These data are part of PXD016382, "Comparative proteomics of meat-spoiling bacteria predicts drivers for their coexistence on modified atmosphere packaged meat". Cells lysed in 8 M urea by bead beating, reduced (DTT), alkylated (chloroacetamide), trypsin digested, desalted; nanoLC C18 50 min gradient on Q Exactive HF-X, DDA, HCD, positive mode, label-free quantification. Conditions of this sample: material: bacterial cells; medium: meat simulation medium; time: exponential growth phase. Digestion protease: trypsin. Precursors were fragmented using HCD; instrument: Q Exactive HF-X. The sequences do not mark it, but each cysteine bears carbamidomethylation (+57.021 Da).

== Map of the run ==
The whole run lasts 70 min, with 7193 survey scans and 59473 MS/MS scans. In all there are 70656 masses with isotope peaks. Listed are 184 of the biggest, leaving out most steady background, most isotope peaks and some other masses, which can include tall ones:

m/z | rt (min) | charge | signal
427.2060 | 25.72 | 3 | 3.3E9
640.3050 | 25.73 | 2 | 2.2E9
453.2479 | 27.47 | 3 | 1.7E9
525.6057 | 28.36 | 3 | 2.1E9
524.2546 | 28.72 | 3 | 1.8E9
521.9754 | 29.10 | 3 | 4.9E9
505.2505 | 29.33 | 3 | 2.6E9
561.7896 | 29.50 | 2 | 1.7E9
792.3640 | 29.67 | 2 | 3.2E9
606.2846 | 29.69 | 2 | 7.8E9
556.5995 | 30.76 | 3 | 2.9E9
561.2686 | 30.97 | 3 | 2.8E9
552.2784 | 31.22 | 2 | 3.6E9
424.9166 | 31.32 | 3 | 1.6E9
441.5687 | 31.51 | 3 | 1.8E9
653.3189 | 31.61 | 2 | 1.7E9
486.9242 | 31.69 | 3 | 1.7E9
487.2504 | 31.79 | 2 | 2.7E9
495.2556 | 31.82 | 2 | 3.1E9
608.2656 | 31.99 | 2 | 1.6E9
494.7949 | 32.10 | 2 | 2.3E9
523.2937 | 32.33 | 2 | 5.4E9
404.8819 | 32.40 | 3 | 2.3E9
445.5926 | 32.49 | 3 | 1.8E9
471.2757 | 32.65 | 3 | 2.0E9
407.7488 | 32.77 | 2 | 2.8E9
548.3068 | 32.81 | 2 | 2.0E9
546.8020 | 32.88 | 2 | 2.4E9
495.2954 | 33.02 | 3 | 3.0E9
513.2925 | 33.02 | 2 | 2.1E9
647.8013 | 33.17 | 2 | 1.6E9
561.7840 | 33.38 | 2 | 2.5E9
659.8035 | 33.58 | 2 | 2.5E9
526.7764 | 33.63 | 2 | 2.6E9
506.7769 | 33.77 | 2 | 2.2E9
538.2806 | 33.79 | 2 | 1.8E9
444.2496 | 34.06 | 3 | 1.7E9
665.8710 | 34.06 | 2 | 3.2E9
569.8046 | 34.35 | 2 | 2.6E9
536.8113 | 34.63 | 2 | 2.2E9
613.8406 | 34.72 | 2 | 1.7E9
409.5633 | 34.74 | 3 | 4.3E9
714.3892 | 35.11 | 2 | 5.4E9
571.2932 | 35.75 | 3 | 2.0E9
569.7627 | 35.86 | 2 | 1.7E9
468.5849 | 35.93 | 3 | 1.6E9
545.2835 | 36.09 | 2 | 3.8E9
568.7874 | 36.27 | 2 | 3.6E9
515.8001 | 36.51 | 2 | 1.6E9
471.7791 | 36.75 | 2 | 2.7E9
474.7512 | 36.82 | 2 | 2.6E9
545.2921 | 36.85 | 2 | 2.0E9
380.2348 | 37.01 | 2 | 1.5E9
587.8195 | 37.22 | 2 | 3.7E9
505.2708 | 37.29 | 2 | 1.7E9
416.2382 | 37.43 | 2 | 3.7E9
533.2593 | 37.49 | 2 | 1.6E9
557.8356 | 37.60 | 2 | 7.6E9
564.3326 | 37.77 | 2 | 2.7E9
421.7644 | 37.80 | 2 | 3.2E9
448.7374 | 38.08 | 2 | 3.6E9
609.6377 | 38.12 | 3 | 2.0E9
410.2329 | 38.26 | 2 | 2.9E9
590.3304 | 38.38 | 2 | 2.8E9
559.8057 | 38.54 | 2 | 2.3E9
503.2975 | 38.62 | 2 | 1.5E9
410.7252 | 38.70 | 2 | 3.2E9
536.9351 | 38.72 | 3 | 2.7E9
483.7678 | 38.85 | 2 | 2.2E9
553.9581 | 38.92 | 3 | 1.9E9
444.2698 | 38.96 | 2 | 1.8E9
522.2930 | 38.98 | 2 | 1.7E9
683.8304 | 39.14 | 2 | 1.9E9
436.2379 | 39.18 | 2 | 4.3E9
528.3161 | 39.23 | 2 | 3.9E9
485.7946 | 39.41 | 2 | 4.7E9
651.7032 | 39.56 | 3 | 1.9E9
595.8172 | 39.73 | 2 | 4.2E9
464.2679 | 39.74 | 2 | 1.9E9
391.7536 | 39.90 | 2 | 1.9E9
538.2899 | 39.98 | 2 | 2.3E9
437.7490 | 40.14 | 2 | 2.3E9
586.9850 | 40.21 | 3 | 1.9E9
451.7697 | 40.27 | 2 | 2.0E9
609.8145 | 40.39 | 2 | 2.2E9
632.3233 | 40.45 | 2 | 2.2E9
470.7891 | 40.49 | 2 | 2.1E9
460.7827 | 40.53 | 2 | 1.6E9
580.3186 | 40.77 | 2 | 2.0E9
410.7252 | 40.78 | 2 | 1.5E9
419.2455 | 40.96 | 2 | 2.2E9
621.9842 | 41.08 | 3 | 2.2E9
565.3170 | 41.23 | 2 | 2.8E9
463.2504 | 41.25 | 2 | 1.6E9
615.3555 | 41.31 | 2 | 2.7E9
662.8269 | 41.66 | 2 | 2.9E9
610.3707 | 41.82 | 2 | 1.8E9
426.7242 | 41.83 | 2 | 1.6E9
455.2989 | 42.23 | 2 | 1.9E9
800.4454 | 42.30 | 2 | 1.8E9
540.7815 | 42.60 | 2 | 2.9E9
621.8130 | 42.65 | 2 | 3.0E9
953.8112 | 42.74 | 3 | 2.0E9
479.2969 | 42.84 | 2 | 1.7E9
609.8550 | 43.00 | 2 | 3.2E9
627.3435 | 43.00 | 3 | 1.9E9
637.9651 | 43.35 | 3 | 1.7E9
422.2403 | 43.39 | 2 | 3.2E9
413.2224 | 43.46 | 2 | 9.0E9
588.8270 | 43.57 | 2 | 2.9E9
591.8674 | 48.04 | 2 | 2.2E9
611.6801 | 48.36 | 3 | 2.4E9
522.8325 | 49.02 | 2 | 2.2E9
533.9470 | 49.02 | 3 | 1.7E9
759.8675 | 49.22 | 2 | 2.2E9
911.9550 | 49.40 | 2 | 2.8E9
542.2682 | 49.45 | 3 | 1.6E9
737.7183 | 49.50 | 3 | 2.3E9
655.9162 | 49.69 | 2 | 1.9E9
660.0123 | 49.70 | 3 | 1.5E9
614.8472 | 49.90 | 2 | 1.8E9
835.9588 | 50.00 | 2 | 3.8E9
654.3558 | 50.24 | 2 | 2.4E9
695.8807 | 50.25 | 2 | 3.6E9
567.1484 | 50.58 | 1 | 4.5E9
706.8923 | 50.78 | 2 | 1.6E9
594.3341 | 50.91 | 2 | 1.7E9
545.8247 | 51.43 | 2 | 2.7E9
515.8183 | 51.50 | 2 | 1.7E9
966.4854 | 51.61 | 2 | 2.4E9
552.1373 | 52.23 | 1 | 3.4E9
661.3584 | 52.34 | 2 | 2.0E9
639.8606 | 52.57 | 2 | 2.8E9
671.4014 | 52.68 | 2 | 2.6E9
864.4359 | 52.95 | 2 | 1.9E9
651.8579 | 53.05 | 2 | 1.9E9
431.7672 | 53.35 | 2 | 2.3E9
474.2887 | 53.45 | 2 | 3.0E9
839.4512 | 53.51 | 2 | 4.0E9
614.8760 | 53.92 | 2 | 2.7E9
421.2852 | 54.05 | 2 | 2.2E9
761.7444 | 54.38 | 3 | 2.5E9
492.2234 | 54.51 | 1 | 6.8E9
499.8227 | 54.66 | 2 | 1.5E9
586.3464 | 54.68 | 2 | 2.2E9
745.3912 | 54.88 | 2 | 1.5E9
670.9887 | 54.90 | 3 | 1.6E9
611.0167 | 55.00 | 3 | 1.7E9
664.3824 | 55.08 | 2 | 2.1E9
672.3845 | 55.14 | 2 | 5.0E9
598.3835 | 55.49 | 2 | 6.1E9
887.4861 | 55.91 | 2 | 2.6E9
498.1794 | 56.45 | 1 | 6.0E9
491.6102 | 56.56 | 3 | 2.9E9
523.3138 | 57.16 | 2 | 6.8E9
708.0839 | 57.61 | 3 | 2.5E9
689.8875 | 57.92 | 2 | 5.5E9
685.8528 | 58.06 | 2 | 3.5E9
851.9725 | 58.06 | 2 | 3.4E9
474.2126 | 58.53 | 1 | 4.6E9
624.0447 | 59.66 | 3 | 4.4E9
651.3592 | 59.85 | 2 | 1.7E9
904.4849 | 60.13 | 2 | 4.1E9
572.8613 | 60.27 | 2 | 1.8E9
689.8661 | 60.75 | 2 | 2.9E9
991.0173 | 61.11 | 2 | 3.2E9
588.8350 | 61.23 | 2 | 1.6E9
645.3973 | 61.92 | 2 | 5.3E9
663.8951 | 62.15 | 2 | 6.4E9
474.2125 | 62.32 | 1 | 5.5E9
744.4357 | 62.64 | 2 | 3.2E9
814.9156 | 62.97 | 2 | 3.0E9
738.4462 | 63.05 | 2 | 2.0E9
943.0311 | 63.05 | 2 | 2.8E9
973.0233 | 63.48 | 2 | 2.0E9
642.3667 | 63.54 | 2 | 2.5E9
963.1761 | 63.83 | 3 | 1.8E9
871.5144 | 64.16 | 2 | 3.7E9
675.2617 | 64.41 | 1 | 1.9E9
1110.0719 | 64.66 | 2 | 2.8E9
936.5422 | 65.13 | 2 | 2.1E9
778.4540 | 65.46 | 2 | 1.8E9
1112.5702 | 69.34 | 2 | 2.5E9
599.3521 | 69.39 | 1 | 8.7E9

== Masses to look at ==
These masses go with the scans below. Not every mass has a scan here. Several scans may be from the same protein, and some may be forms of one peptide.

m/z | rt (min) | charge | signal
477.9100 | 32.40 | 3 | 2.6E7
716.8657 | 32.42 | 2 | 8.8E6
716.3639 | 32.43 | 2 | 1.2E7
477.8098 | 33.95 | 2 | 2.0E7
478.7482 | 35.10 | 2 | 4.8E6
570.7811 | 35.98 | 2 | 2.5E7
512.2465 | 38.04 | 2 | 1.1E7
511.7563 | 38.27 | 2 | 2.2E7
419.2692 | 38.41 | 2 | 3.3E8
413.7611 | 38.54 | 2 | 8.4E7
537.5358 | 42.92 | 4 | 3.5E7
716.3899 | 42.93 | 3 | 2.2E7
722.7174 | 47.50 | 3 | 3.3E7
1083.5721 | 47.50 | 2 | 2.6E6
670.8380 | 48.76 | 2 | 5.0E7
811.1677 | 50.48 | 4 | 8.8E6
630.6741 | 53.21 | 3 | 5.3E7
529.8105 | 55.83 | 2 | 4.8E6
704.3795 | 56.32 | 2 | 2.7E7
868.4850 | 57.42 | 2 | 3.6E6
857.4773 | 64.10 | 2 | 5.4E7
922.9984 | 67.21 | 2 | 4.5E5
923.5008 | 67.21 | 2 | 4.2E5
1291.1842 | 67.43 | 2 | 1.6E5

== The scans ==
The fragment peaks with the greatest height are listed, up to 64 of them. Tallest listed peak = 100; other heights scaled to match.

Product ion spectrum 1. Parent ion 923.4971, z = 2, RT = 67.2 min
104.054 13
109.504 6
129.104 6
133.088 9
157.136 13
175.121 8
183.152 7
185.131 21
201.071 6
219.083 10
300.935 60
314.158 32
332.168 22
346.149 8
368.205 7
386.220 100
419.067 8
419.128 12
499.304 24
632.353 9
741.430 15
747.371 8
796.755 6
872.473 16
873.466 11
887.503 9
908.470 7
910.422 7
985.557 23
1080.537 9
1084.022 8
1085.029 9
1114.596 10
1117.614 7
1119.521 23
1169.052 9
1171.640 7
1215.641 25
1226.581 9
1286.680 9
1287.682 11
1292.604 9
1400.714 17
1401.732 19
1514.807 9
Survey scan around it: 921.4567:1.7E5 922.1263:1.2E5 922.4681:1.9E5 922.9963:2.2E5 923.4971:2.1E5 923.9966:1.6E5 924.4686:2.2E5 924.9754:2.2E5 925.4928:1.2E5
Matched peaks: y3 = 386.220, b3-H2O = 314.158, y10 = 1215.641, y4 = 499.304, y8 = 985.557, b3 = 332.168, y12 = 1400.714, y7 = 872.473, y6 = 741.430, immonium M = 104.054, y11 13C = 1287.682, b2 = 219.083, y9 = 1114.596, y11 = 1286.680, y1 = 175.121, y3-H2O = 368.205, b2-H2O = 201.071
Candidates, best first:
1. MSILNATEIMELIPNR with an M+1 precursor	0.80
2. MSILN[Deamidated]ATEIMELIPNR	0.15
Source protein: 3-hydroxyacyl-[acyl-carrier-protein] dehydratase FabZ (fabZ, A0A2R7ZZH4)

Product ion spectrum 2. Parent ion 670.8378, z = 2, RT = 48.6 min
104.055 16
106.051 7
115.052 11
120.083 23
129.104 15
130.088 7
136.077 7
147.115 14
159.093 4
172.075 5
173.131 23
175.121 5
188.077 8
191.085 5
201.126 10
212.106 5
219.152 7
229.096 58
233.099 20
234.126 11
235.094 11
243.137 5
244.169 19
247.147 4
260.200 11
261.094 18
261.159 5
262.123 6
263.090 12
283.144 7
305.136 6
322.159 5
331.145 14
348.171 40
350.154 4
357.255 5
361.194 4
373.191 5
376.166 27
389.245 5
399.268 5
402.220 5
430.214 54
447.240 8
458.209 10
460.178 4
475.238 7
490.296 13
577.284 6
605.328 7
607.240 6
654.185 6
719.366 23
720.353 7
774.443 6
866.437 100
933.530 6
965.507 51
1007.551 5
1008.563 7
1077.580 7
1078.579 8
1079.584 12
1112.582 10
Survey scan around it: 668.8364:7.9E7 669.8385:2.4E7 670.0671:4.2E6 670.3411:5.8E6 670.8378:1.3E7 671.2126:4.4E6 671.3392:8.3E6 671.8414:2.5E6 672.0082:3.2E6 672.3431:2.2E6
Matched peaks: y7 = 866.437, b3 = 229.096, y8 = 965.507, a4 = 348.171, b4 = 376.166, y6 = 719.366, immonium F = 120.083, y1-H2O = 129.104, y1 = 147.115, y4 = 490.296, internal NF-CO = 234.126, y2 = 260.200, b2 = 115.052, y9 = 1112.582, b5-NH3 = 458.209, a5 = 447.240, internal FV-CO = 219.152, b5 = 475.238, y1-NH3 = 130.088, y5 = 605.328, internal NF = 262.123, y3 = 389.245, internal EL = 243.137, internal GN = 172.075, internal FV = 247.147, internal NFV = 361.194
Candidates, best first:
1. GGNFVFNDTELK	0.99
Source protein: PF03932 family protein CutC (cutC, A0A5F0ME39)

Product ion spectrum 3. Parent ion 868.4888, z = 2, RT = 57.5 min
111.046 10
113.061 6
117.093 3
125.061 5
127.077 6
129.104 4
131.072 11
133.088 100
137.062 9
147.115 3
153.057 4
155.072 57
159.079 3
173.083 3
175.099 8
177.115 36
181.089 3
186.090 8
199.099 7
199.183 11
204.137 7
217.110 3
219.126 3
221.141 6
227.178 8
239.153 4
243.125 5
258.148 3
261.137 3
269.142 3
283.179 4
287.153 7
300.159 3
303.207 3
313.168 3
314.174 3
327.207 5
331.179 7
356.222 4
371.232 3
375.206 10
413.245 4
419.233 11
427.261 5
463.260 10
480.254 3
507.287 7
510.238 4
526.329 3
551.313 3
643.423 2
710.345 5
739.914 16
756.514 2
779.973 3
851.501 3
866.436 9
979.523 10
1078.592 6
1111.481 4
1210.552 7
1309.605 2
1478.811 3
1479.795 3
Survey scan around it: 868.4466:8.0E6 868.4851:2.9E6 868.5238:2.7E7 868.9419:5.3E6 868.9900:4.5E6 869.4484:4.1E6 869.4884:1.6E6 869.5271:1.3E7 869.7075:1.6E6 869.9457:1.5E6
Matched peaks: y13++ = 739.914, y2 = 204.137, y1-H2O = 129.104, b2 = 159.079, y3 = 303.207, y1 = 147.115, y13 = 1478.811, b3 = 258.148, y7 = 756.514, y6 = 643.423
Candidates, best first:
1. TGVPGYNYQLLNLVGK	0.90
Source protein: LD-carboxypeptidase (CKN69_10105, A0A7Z8G4P4)
Another precursor seems to contribute: ANLNNMVIGVTEGFEK, charge 2, m/z 868.45; its peaks: b2 = 186.090, y4 = 480.254, y6 = 710.345, y8 = 866.436, y9 = 979.523, y10 = 1078.592

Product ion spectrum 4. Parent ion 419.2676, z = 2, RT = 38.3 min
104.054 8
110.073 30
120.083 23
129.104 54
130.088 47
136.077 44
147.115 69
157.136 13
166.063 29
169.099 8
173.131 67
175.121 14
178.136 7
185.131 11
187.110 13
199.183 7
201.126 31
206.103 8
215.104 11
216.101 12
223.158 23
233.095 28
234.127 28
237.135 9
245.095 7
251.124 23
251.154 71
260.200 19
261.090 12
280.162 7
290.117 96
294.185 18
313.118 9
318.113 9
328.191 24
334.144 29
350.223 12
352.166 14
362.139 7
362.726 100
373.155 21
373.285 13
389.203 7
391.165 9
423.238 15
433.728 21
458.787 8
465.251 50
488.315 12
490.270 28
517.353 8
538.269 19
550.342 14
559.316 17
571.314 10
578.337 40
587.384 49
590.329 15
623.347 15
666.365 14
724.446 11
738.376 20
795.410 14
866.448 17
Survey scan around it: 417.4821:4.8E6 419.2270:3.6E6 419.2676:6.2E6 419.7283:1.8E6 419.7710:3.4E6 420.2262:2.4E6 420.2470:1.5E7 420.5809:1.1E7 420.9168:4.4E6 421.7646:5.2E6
Matched peaks: y6++ = 362.726, b2 = 251.154, y1 = 147.115, y1-H2O = 129.104, b4 = 465.251, y5 = 587.384, y1-NH3 = 130.088, b5 = 578.337, immonium H = 110.073, internal VDI = 328.191, a2 = 223.158, y2 = 260.200, a5 = 550.342, internal HVD = 352.166, y3 = 373.285, y4 = 488.315, b3 = 350.223, y6 = 724.446
Candidates, best first:
1. LHVDIIK	0.99
Source protein: 3-hydroxyacyl-[acyl-carrier-protein] dehydratase FabZ (fabZ, A0A2R7ZZH4)

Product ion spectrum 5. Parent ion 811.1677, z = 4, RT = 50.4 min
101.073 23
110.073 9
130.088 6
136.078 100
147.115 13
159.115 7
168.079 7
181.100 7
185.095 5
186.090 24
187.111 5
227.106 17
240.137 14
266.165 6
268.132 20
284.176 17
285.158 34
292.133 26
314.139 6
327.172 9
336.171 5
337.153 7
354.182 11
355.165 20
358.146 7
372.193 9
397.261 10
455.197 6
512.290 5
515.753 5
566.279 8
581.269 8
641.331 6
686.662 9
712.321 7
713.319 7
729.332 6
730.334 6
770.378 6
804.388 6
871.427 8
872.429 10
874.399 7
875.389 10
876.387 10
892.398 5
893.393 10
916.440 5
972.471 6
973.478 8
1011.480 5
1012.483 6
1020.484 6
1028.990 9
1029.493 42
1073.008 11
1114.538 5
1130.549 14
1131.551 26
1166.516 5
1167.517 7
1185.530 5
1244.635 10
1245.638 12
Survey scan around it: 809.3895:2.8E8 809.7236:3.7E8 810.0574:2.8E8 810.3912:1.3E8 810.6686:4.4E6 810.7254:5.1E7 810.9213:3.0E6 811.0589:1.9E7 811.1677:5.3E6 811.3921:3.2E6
Matched peaks: none
Candidates, best first: no peptide assigned

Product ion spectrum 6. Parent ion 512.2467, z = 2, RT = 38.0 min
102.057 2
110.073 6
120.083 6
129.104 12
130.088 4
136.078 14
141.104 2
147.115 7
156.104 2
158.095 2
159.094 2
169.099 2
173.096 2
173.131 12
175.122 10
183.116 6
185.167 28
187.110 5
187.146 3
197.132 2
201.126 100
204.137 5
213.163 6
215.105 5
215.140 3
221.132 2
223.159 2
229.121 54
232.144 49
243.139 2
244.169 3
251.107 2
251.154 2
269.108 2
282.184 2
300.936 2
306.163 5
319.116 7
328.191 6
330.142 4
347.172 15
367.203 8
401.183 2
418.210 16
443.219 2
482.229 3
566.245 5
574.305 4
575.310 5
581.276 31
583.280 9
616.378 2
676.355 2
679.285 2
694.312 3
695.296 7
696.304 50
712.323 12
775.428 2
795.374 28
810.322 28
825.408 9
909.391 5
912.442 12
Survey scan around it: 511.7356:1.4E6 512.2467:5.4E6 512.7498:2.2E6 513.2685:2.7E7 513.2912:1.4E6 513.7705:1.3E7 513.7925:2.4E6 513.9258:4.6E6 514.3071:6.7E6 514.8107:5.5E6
Matched peaks: a2 = 201.126, b2 = 229.121, y6 = 696.304, y2 = 232.144, y5 = 581.276, internal LV-CO = 185.167, y7 = 795.374, y4 = 418.210, y3 = 347.172, immonium Y = 136.078, y1 = 175.122, internal LV = 213.163, b3 = 328.191, internal VD = 215.105, internal VD-CO = 187.110, y3-NH3 = 330.142, b4 = 443.219, y1-NH3 = 158.095, y4-NH3 = 401.183
Candidates, best first:
1. DLVDYAN[Deamidated]GR	0.99
Source protein: PF03932 family protein CutC (cutC, A0A5F0ME39)

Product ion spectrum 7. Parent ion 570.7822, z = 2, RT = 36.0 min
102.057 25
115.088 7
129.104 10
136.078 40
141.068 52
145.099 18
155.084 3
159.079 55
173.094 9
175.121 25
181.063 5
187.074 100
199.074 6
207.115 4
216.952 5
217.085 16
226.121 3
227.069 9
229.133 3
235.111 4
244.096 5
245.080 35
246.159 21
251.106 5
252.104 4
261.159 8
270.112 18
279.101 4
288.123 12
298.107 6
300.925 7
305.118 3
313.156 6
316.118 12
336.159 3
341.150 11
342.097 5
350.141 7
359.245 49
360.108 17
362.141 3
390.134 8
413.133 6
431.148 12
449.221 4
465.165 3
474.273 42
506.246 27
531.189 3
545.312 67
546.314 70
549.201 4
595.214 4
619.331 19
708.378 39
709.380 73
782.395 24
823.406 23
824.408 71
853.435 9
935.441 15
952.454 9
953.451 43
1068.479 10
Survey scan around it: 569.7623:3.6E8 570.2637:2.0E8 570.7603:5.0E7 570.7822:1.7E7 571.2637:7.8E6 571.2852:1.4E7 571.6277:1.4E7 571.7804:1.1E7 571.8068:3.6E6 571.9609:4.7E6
Matched peaks: b2 = 187.074, a2 = 159.079, immonium Y = 136.078, y5 = 506.246, immonium E = 102.057, y7 = 782.395, y6 = 619.331, b3-H2O = 270.112, b3 = 288.123, b4-H2O = 341.150, y1-H2O = 129.104, y8 = 853.435, y2 = 261.159, y4 = 449.221, internal TAY = 336.159
Candidates, best first:
1. GETAYLGGMNK	0.99
Source protein: 3-hydroxyacyl-[acyl-carrier-protein] dehydratase FabZ (fabZ, A0A2R7ZZH4)
Another precursor seems to contribute: ADEDYADIAR, charge 2, m/z 569.76; its peaks: y1 = 175.121, y2 = 246.159, b3 = 316.118, y3 = 359.245, b4 = 431.148, y4 = 474.273, y5 = 545.312, y6 = 708.378, y7 = 823.406, y8 = 952.454

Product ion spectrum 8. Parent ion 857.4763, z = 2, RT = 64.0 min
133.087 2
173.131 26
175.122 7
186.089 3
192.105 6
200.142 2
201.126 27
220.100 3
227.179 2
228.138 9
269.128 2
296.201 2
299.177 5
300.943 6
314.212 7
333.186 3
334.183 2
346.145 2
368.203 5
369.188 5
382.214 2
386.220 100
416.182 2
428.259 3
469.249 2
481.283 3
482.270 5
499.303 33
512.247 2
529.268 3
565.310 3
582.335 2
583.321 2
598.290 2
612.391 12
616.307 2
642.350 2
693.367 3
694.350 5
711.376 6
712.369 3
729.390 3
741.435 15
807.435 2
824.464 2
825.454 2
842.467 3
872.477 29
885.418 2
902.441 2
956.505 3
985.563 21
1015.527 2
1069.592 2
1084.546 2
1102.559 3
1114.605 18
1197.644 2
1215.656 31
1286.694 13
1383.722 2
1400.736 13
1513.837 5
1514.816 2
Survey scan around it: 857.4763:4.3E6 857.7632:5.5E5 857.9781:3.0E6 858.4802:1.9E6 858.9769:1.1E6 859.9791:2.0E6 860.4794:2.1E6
Matched peaks: y3 = 386.220, y4 = 499.303, y10 = 1215.656, y7 = 872.477, b2 = 201.126, a2 = 173.131, y8 = 985.563, y9 = 1114.605, y6 = 741.435, y11 = 1286.694, y12 = 1400.736, y5 = 612.391, internal LN = 228.138, b3 = 314.212, y1 = 175.122, b7-H2O = 711.376, internal LNA = 299.177, b5-NH3 = 482.270, y13 = 1513.837, b10 = 1102.559, b5-H2O = 481.283, b8 = 842.467, b4 = 428.259, internal NA = 186.089, b7 = 729.390, b8-H2O = 824.464, b10-H2O = 1084.546, y12-NH3 = 1383.722, b8-NH3 = 825.454, internal NATE = 416.182, b6-H2O = 582.335, b3-H2O = 296.201, b6-NH3 = 583.321, y10-H2O = 1197.644, internal LN-CO = 200.142, internal IL = 227.179
Candidates, best first:
1. SILNATEIMELIPNR	0.99
Source protein: 3-hydroxyacyl-[acyl-carrier-protein] dehydratase FabZ (fabZ, A0A2R7ZZH4)

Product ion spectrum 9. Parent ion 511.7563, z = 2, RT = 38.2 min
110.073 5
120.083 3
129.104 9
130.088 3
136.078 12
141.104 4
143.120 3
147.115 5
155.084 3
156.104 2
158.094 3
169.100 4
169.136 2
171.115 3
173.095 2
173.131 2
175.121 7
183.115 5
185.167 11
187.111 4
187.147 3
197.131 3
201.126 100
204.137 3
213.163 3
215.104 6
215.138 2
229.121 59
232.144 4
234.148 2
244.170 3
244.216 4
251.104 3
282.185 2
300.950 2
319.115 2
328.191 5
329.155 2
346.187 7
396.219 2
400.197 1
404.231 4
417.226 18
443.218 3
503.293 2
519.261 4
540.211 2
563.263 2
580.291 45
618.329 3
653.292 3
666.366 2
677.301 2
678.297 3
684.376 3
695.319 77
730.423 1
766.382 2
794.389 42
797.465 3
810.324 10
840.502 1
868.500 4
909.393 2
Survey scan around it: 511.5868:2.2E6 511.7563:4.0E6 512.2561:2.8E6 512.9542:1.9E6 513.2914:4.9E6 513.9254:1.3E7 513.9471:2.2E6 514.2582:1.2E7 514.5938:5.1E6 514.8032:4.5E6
Against scan 6, the neutral mass is about 0.98 Da lighter. The peaks in common include scan 6's b2, b3, b4, y1 and y2. Moved by the same mass: that scan's y3 to 346.187, y4 to 417.226, y5 to 580.291, y6 to 695.319, y7 to 794.389.
Matched peaks: a2 = 201.126, y6 = 695.319, b2 = 229.121, y5 = 580.291, y7 = 794.389, y4 = 417.226, immonium Y = 136.078, internal LV-CO = 185.167, y3 = 346.187, y1 = 175.121, internal VD = 215.104, b3 = 328.191, internal VD-CO = 187.111, y2 = 232.144, y6-NH3 = 678.297, b4 = 443.218, internal LV = 213.163, y1-NH3 = 158.094, y5-NH3 = 563.263, y4-NH3 = 400.197
Candidates, best first:
1. DLVDYANGR	0.99
Source protein: PF03932 family protein CutC (cutC, A0A5F0ME39)
Another precursor seems to contribute: SEHADILM[Oxidation]VDTAGR, charge 3, m/z 510.92; its peaks: y4 = 404.231, y5 = 519.261, b5 = 540.211, y6 = 618.329, b7 = 766.382

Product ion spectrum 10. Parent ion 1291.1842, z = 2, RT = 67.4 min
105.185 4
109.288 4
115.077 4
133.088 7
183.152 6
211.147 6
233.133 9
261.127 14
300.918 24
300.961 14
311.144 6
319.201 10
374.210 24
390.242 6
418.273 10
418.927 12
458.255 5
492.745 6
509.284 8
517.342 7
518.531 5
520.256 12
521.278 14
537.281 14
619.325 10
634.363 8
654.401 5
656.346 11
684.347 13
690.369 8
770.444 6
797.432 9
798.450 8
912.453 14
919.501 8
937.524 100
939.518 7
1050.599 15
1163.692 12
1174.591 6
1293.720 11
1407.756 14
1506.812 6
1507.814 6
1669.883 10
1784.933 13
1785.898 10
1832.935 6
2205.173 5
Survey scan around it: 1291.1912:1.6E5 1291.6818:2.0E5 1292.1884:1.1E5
Matched peaks: y9 = 937.524, b3 = 374.210, y10 = 1050.599, b7 = 912.453, y13 = 1407.756, b4 = 537.281, internal PIYF = 521.278, b2 = 261.127, y16 = 1784.933, b5 = 684.347, y11 = 1163.692, internal PGEHV = 520.256, y15 = 1669.883, y4 = 418.273, internal PGEHVV = 619.325, y3 = 319.201, b6 = 797.432, a2 = 233.133, internal PIYFI = 634.363, a4 = 509.284, y9-H2O = 919.501, y5 = 517.342, internal PI = 211.147, internal YF = 311.144, y14 13C = 1507.814, y14 = 1506.812, internal PI-CO = 183.152, b9 = 1174.591, y6 = 654.401
Candidates, best first:
1. YPIYFIDYVDELIPGEHVVATK	0.99
Source protein: 3-hydroxyacyl-[acyl-carrier-protein] dehydratase FabZ (fabZ, A0A2R7ZZH4)

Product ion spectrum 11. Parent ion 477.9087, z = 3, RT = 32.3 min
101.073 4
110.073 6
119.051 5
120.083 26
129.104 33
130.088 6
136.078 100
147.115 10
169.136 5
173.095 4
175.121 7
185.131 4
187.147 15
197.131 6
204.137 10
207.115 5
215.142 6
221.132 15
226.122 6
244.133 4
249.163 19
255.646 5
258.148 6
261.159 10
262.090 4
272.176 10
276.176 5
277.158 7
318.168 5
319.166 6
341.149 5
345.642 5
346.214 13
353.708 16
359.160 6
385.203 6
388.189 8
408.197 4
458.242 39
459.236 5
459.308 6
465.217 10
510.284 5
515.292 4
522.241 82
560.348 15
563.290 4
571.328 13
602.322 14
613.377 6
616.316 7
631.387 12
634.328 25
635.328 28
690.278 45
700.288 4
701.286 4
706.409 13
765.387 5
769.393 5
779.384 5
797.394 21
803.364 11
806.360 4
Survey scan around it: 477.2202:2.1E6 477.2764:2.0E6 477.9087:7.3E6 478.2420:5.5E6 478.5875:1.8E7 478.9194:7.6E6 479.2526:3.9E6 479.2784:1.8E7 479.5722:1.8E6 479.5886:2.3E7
Matched peaks: immonium Y = 136.078, y5 = 522.241, y5-CH4SO = 458.242, y1-H2O = 129.104, y6 = 635.328, immonium F = 120.083, b6 = 634.328, b7 = 797.394, internal YL-CO = 249.163, y6-CH4SO = 571.328, y1 = 147.115, y2 = 261.159, y4 = 465.217, internal YL = 277.158, b6-H2O = 616.316, y1-NH3 = 130.088, internal GETA = 359.160, a7 = 769.393, y6++ = 318.168, b7-H2O = 779.384, b2 = 276.176, y2-NH3 = 244.133, internal M[Oxidation]N = 262.090, internal TA = 173.095, b5 = 563.290, y3 = 408.197
Candidates, best first:
1. FKGETAYLGGM[Oxidation]NK	0.99
Source protein: 3-hydroxyacyl-[acyl-carrier-protein] dehydratase FabZ (fabZ, A0A2R7ZZH4)
Another precursor seems to contribute: SERDSDIATIAQK, charge 3, m/z 478.59; its peaks: y3 = 346.214, y5 = 560.348, y6 = 631.387, b6 = 690.278, b7 = 803.364

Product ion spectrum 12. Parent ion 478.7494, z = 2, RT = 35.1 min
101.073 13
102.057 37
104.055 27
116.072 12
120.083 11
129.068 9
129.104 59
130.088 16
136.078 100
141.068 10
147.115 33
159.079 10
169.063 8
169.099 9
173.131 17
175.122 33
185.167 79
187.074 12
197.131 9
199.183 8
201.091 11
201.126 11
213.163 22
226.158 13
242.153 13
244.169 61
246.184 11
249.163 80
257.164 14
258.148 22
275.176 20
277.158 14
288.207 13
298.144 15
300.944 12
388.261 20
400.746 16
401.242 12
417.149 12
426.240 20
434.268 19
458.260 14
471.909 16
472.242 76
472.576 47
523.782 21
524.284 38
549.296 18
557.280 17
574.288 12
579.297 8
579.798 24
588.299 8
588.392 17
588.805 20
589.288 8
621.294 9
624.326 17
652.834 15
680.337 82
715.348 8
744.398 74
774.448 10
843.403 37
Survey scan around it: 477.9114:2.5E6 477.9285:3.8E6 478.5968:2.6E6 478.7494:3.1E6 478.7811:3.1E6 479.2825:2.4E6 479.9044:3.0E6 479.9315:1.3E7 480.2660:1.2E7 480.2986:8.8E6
Matched peaks: immonium Y = 136.078, y6 = 680.337, a2 = 249.163, y1-H2O = 129.104, y7 = 843.403, y1 = 147.115, immonium M = 104.055, y4 = 434.268, y5 = 549.296, y1-NH3 = 130.088, b2 = 277.158, y2 = 246.184
Candidates, best first:
1. LYMDSTVK	0.99
Source protein: LD-carboxypeptidase (CKN69_10105, A0A7Z8G4P4)
Another precursor seems to contribute: KPAEMTGESLIQK, charge 3, m/z 477.93; its peaks: b2 = 226.158, y2 = 275.176, y3 = 388.261, b4 = 426.240, b5 = 557.280, y7 = 774.448

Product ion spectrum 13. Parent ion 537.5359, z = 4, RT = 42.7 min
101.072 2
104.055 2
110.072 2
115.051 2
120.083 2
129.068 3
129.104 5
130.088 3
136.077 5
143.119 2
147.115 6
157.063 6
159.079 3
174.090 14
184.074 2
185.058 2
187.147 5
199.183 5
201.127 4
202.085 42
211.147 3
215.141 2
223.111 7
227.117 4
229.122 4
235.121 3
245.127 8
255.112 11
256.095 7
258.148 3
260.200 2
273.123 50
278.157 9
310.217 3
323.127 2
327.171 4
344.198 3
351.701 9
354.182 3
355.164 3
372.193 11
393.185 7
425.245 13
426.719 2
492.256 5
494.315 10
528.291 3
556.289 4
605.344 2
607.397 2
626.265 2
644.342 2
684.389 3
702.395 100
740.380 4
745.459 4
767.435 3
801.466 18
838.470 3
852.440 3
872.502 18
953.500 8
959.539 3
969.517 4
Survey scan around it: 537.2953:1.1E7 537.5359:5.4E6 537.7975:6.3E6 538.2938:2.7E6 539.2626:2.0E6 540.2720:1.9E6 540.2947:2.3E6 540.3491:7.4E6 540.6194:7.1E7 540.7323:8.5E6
Matched peaks: y4 = 494.315, y8 = 953.500, y1 = 147.115, y1-H2O = 129.104, a2 = 199.183, y6 = 767.435, y7 = 838.470, b9 = 852.440, b3-H2O = 310.217, y1-NH3 = 130.088, immonium H = 110.072, y5 = 607.397, y2 = 260.200, immonium Q = 101.072, b9++ = 426.719
Candidates, best first:
1. ILTHGGSADQTIDACLPHLK	0.90
Source protein: PF03932 family protein CutC (cutC, A0A5F0ME39)
Another precursor seems to contribute: NSAVPLVDMK, charge 2, m/z 537.29; its peaks: b2 = 202.085, b3 = 273.123, y2 = 278.157, b4 = 372.193, y3 = 393.185, y4 = 492.256, y5 = 605.344, y6 = 702.395, y7 = 801.466, y8 = 872.502, y9 = 959.539

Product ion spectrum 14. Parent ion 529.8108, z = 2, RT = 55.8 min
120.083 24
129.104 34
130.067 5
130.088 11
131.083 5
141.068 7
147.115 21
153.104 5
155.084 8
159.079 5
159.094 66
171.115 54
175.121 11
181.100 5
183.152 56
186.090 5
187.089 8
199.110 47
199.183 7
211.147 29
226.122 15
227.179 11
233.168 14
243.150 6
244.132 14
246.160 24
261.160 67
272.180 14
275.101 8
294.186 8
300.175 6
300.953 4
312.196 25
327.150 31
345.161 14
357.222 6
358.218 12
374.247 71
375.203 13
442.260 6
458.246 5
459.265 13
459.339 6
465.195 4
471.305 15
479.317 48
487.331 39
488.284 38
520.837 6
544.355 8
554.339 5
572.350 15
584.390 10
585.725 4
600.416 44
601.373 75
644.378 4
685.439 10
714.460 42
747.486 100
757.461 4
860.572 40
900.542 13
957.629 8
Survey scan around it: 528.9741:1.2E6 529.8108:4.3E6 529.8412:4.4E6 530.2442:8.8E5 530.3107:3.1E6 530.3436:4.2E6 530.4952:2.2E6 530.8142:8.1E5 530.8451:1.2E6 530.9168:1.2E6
Matched peaks: y5 = 601.373, immonium W = 159.094, y6 = 714.460, y4 = 488.284, b3-H2O = 327.150, y2 = 246.160, b3 = 345.161, y3 = 375.203, y7 = 900.542, y1 = 175.121, b2-H2O = 141.068, y7-NH3++ = 442.260, b4 = 458.246, b2 = 159.079, a2 = 131.083
Candidates, best first:
1. GTWLLLEAR	0.99
Source protein: LD-carboxypeptidase (CKN69_10105, A0A7Z8G4P4)
Another precursor seems to contribute: TPIFLIINK, charge 2, m/z 529.84; its peaks: y1 = 147.115, b2 = 199.110, y2 = 261.160, b3 = 312.196, y3 = 374.247, b4 = 459.265, y4 = 487.331, b5 = 572.350, y5 = 600.416, b6 = 685.439, y6 = 747.486, y7 = 860.572, y8 = 957.629

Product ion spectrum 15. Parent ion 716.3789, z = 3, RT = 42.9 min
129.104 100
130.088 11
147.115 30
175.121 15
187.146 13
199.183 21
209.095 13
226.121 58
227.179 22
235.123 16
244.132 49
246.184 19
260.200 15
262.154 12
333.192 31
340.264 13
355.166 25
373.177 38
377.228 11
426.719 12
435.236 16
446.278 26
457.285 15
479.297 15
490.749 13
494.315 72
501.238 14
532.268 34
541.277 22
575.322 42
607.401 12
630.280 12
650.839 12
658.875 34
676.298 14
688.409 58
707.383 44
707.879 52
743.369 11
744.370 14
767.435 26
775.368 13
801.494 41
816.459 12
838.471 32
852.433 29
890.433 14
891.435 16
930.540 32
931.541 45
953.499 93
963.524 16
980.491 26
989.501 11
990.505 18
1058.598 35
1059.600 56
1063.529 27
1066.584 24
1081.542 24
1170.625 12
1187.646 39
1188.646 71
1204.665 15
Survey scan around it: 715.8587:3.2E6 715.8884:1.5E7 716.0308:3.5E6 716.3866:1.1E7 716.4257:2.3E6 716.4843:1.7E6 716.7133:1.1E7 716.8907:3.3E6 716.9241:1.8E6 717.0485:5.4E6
The same neutral mass as scan 13, in a different charge state and at about the same time. The peaks in common include that scan's b9++, y1, y2, y4, y5, y6, y7 and y8.
Matched peaks: y1-H2O = 129.104, y8 = 953.499, y4 = 494.315, b11-H2O++ = 532.268, y7 = 838.471, y1 = 147.115, b9 = 852.433, b11-H2O = 1063.529, y6 = 767.435, b10 = 980.491, y9 = 1066.584, b11 = 1081.542, b2 = 227.179, b11++ = 541.277, a2 = 199.183, y2 = 260.200, b10++ = 490.749, b9++ = 426.719, y5 = 607.401, y1-NH3 = 130.088
Candidates, best first:
1. ILTHGGSADQTIDACLPHLK	0.99
Source protein: PF03932 family protein CutC (cutC, A0A5F0ME39)

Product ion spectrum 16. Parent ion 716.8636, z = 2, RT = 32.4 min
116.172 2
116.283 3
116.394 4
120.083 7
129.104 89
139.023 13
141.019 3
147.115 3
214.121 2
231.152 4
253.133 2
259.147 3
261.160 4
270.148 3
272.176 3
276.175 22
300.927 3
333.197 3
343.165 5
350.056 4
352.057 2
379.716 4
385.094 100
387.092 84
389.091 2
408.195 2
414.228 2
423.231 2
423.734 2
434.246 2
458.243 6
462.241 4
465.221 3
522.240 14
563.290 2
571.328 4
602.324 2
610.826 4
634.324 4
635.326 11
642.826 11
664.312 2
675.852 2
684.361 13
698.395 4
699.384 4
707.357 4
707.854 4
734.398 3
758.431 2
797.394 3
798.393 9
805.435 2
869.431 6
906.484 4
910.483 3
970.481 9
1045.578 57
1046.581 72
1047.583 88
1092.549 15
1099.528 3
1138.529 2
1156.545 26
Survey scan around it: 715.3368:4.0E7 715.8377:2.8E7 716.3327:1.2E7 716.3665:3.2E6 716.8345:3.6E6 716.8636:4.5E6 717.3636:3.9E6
Matched peaks: y1-H2O = 129.104, y11 = 1156.545, b2 = 276.175, y11-CH4SO = 1092.549, y5 = 522.240, prec-CH4SO++ = 684.361, y6 = 635.326, y12++ = 642.826, y7 = 798.393, y9 = 970.481, immonium F = 120.083, y8 = 869.431, y5-CH4SO = 458.243, prec-NH3++ = 707.854, y12-CH4SO++ = 610.826, b4 = 462.241, y6-CH4SO = 571.328, y9-CH4SO = 906.484, prec-H2O++ = 707.357, b6 = 634.324, y2 = 261.160, y7-CH4SO = 734.398, b8 = 910.483, y1 = 147.115, y4 = 465.221, b2-NH3 = 259.147, y10 = 1099.528, b7 = 797.394, b3 = 333.197, y8-CH4SO = 805.435, b5 = 563.290, y11-H2O = 1138.529, y3 = 408.195, a4 = 434.246
Candidates, best first:
1. FKGETAYLGGM[Oxidation]NK with an M+1 precursor	0.99
Source protein: 3-hydroxyacyl-[acyl-carrier-protein] dehydratase FabZ (fabZ, A0A2R7ZZH4)

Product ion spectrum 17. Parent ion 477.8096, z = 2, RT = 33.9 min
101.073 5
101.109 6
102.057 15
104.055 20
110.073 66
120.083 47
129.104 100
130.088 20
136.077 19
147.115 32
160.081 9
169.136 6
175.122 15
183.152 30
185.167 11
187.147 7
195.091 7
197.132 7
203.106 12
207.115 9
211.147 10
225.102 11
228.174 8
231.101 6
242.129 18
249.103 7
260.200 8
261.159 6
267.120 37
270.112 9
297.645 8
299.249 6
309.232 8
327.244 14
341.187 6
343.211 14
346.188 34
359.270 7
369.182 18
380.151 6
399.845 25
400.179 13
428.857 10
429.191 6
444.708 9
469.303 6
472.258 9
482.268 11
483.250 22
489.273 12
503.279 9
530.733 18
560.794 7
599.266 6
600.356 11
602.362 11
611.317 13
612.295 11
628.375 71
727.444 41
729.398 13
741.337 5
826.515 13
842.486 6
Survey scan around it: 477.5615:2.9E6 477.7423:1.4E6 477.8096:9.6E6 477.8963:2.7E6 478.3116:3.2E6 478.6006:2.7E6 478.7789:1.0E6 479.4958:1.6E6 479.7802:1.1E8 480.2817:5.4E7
Matched peaks: y1-H2O = 129.104, y6 = 628.375, y7 = 727.444, y1 = 147.115, y1-NH3 = 130.088, internal VPGD = 369.182, b3 = 327.244, y8 = 826.515, internal PGDVL = 482.268, b2-NH3 = 211.147, internal PGD = 270.112, b3-H2O = 309.232, b2 = 228.174, y2 = 260.200, y3 = 359.270, a1 = 101.109, a3 = 299.249
Candidates, best first:
1. KVVPGDVLK	0.99
Source protein: 3-hydroxyacyl-[acyl-carrier-protein] dehydratase FabZ (fabZ, A0A2R7ZZH4)

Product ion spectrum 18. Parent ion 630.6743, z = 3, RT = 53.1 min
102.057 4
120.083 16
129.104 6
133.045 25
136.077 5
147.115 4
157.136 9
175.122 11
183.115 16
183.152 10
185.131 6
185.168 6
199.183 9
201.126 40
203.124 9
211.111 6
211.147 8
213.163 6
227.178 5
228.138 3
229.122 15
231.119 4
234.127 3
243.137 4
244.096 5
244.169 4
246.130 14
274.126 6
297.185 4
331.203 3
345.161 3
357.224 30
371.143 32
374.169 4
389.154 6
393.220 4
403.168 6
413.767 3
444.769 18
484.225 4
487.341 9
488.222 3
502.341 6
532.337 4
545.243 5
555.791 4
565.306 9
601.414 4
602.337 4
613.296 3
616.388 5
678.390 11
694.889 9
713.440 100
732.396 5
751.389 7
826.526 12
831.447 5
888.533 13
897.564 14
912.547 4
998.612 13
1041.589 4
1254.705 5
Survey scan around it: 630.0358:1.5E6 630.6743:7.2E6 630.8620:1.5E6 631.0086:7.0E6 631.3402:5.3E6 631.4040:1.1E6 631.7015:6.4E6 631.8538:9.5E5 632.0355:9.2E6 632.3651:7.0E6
Matched peaks: y6 = 713.440, a2 = 201.126, b3-H2O = 371.143, y6++ = 357.224, immonium C(cam) = 133.045, immonium F = 120.083, b2 = 229.122, internal CI-CO = 246.130, y8 = 897.564, y9 = 998.612, y7 = 826.526, y1 = 175.122, internal IP-CO = 183.152, y4 = 487.341, internal AI-CO = 157.136, y12++ = 694.889, internal IP = 211.147, internal AI = 185.131, internal CI = 274.126, b2-H2O = 211.111, internal CIE = 403.168, b3 = 389.154, internal EN = 244.096, y5 = 616.388, y14++ = 831.447, b4-H2O = 484.225, internal IE = 243.137, a1 = 102.057, y7++ = 413.767
Candidates, best first:
1. EVCIENFTAIPEAIKR	0.99
Source protein: PF03932 family protein CutC (cutC, A0A5F0ME39)

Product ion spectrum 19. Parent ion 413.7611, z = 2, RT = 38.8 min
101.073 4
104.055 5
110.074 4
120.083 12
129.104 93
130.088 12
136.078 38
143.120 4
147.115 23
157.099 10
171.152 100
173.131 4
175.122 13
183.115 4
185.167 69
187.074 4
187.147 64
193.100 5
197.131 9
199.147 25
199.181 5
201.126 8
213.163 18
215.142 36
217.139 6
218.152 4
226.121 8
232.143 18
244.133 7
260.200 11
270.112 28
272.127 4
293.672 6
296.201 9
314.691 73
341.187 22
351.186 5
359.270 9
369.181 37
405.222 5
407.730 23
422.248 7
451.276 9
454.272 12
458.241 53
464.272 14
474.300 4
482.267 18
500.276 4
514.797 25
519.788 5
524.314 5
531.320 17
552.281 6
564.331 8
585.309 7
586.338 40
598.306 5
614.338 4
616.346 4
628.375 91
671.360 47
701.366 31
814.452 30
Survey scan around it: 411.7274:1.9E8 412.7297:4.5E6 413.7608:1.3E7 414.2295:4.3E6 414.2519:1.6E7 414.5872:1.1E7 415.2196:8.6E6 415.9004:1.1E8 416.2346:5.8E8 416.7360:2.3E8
Compared with scan 17, this peptide measures about 128.10 Da lighter. Recurring here: scan 17's y1, y2, y3 and y6. Moved by the same mass: scan 17's b3 to 199.147 (b2 here).
Matched peaks: a2 = 171.152, y1-H2O = 129.104, y6 = 628.375, y6++ = 314.691, internal VPGD = 369.181, internal PGD = 270.112, b2 = 199.147, y1 = 147.115, internal PGDVL = 482.267, y5 = 531.320, y1-NH3 = 130.088, y2 = 260.200, y3 = 359.270, b3 = 296.201, y4 = 474.300, internal GDV = 272.127
Candidates, best first:
1. VVPGDVLK	0.99
Source protein: 3-hydroxyacyl-[acyl-carrier-protein] dehydratase FabZ (fabZ, A0A2R7ZZH4)

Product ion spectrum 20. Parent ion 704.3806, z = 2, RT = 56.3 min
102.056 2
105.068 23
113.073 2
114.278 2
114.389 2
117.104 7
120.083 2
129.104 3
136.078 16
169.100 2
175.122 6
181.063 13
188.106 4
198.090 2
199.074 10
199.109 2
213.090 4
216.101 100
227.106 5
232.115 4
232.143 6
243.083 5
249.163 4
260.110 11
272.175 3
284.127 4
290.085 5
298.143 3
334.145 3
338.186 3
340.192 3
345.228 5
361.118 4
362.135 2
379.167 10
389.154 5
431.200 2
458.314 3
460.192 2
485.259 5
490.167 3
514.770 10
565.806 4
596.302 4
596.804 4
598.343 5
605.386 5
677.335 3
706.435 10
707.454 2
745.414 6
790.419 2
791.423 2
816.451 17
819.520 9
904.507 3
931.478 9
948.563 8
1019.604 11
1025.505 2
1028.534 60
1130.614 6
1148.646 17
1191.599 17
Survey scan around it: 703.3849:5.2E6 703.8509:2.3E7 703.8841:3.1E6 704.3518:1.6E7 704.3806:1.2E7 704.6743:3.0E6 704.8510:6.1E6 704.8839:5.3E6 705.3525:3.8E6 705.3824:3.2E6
Matched peaks: y10 = 1148.646, b2 = 260.110, y9 = 1019.604, y6 = 706.435, y7 = 819.520, y8 = 948.563, y1 = 175.122, y2 = 232.143, b3 = 389.154, y5 = 605.386, y3 = 345.228, a2 = 232.115, y4 = 458.314, internal CEAE = 490.167, immonium F = 120.083, b4 = 460.192, immonium E = 102.056
Candidates, best first:
1. VCEAELTFIIGR	0.99
Source protein: 3-hydroxyacyl-[acyl-carrier-protein] dehydratase FabZ (fabZ, A0A2R7ZZH4)
Another precursor seems to contribute: SQYPDAFLFYR, charge 2, m/z 703.85; its peaks: b2 = 216.101, y2 = 338.186, b3 = 379.167, y3 = 485.259, y4 = 598.343, y5 = 745.414, y6 = 816.451, y7 = 931.478, y8 = 1028.534, y9 = 1191.599

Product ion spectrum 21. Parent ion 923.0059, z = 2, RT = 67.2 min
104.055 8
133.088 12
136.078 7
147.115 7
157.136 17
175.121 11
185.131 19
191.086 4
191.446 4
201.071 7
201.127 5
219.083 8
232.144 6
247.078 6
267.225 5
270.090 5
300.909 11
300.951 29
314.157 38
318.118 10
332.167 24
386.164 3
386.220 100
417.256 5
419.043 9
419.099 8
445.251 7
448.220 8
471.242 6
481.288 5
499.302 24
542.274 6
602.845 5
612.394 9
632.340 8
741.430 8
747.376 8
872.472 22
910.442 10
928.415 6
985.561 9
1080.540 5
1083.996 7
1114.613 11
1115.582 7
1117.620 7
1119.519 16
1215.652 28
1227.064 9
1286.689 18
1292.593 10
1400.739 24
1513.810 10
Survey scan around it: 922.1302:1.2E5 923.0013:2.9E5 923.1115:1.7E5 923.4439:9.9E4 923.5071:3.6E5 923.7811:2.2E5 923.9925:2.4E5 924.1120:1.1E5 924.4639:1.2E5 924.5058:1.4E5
Relative to scan 8, this peptide measures about 131.06 Da heavier. The peaks in common include that scan's y6, y7, y8, y9, y10, y11, y12 and y13.
Matched peaks: y3 = 386.220, b3-H2O = 314.157, y10 = 1215.652, y12 = 1400.739, b3 = 332.167, y4 = 499.302, y7 = 872.472, y11 = 1286.689, y9 = 1114.613, y1 = 175.121, y13 = 1513.810, y8 = 985.561, y5 = 612.394, y6 = 741.430, immonium M = 104.055, b2 = 219.083, b2-H2O = 201.071, b4 = 445.251, b5-NH3 = 542.274, internal SI = 201.127, a4 = 417.256, a2 = 191.086
Candidates, best first:
1. MSILNATEIMELIPNR	0.90
Source protein: 3-hydroxyacyl-[acyl-carrier-protein] dehydratase FabZ (fabZ, A0A2R7ZZH4)

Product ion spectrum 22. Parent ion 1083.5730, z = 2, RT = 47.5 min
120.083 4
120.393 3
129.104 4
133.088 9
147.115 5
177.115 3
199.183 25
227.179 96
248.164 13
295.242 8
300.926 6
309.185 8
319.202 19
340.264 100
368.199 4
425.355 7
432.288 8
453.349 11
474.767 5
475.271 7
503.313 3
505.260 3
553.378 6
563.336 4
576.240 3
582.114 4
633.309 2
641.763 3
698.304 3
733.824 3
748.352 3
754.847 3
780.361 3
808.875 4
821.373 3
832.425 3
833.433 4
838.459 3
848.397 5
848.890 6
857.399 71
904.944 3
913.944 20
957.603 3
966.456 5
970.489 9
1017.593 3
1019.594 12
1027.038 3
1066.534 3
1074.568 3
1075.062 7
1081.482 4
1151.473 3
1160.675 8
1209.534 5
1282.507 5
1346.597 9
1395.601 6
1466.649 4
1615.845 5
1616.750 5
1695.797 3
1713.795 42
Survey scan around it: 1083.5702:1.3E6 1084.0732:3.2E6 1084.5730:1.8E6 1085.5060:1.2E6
Matched peaks: b3 = 340.264, b2 = 227.179, y16++ = 857.399, y16 = 1713.795, a2 = 199.183, y17++ = 913.944, y3 = 319.202, y2 = 248.164, b4 = 453.349, y18++ = 970.489, y11 = 1346.597, y4 = 432.288, a4 = 425.355, prec-NH3++ = 1075.062, y16-NH3++ = 848.890, y8 = 966.456, y15 = 1616.750, y10 = 1209.534, y16-H2O++ = 848.397, y1 = 147.115, internal PGGGV = 368.199, y5 = 563.336, y9 = 1081.482, y1-H2O = 129.104, y15++ = 808.875, internal PGGGVH = 505.260, b10 = 957.603, y17-H2O++ = 904.944, y14++ = 780.361, y19++ = 1027.038, prec-H2O++ = 1074.568
Candidates, best first:
1. IIILPGGGVHQDNCEMIATK	0.99
Source protein: PF03932 family protein CutC (cutC, A0A5F0ME39)

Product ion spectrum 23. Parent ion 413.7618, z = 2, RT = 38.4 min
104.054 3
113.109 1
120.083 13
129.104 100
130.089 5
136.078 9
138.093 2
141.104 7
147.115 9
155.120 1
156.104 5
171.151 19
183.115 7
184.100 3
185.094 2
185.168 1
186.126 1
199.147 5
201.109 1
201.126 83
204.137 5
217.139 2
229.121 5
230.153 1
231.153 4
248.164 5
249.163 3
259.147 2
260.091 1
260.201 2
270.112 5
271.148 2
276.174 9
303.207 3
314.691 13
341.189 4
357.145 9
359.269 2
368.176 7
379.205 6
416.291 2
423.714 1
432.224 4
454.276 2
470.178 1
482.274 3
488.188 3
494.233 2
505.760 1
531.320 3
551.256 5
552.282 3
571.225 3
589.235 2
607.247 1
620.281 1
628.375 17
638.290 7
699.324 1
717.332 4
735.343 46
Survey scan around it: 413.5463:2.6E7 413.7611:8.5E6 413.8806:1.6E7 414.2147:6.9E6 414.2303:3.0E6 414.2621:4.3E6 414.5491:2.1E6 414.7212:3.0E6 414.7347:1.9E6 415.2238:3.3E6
Same precursor as scan 19 and at about the same time. Recurring here: that scan's b2, y1, y2, y3, y5, y6 and y6++.
Matched peaks: y1-H2O = 129.104, a2 = 171.151, y6 = 628.375, y6++ = 314.691, y1 = 147.115, b2 = 199.147, y1-NH3 = 130.089, y5 = 531.320, y3 = 359.269, y2 = 260.201
Candidates, best first:
1. VVPGDVLK	0.99
Source protein: 3-hydroxyacyl-[acyl-carrier-protein] dehydratase FabZ (fabZ, A0A2R7ZZH4)
Another precursor seems to contribute: DLFKPSGDMTK, charge 3, m/z 413.55; its peaks: b2 = 229.121, y2 = 248.164, y3 = 379.205, y4 = 494.233, y5 = 551.256, y6 = 638.290, y7 = 735.343

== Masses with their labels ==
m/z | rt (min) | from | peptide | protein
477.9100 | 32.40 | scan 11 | FKGETAYLGGM[Oxidation]NK | fabZ
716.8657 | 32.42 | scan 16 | FKGETAYLGGM[Oxidation]NK with an M+1 precursor | fabZ
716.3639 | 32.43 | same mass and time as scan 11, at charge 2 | FKGETAYLGGM[Oxidation]NK | fabZ
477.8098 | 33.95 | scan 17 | KVVPGDVLK | fabZ
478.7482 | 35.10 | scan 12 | LYMDSTVK | LD-carboxypeptidase (A0A7Z8G4P4)
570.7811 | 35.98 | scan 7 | GETAYLGGMNK | fabZ
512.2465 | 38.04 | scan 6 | DLVDYAN[Deamidated]GR | cutC
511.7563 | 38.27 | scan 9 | DLVDYANGR | cutC
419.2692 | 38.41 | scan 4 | LHVDIIK | fabZ
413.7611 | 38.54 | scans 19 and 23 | VVPGDVLK | fabZ
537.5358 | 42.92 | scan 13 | ILTHGGSADQTIDACLPHLK | cutC
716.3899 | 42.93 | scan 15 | ILTHGGSADQTIDACLPHLK | cutC
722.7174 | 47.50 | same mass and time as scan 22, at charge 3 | IIILPGGGVHQDNCEMIATK | cutC
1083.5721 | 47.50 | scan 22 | IIILPGGGVHQDNCEMIATK | cutC
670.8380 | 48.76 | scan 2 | GGNFVFNDTELK | cutC
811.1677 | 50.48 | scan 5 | unassigned | -
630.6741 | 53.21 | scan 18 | EVCIENFTAIPEAIKR | cutC
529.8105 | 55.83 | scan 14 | GTWLLLEAR | LD-carboxypeptidase (A0A7Z8G4P4)
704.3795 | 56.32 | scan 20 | VCEAELTFIIGR | fabZ
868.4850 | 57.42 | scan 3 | TGVPGYNYQLLNLVGK | LD-carboxypeptidase (A0A7Z8G4P4)
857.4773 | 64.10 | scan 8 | SILNATEIMELIPNR | fabZ
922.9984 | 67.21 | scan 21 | MSILNATEIMELIPNR | fabZ
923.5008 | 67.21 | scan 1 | MSILNATEIMELIPNR with an M+1 precursor (uncertain) | fabZ
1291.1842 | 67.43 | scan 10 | YPIYFIDYVDELIPGEHVVATK | fabZ

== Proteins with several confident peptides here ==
- Scans 1, 4, 7, 8, 10, 11, 16, 17, 19, 20, 21 and 23: 9 peptides of 3-hydroxyacyl-[acyl-carrier-protein] dehydratase FabZ (fabZ, A0A2R7ZZH4). These scans cover residues 1-38, 80-92, 98-113 and 132-143 of its 143 residues.
- Scans 2, 6, 9, 13, 15, 18 and 22: 5 peptides of PF03932 family protein CutC (cutC, A0A5F0ME39). These scans cover residues 5-20, 65-76 and 150-198 of its 213 residues.
- Scans 3, 12 and 14: 3 peptides of LD-carboxypeptidase (CKN69_10105, A0A7Z8G4P4). These scans cover residues 68-75, 122-137 and 196-204 of its 286 residues.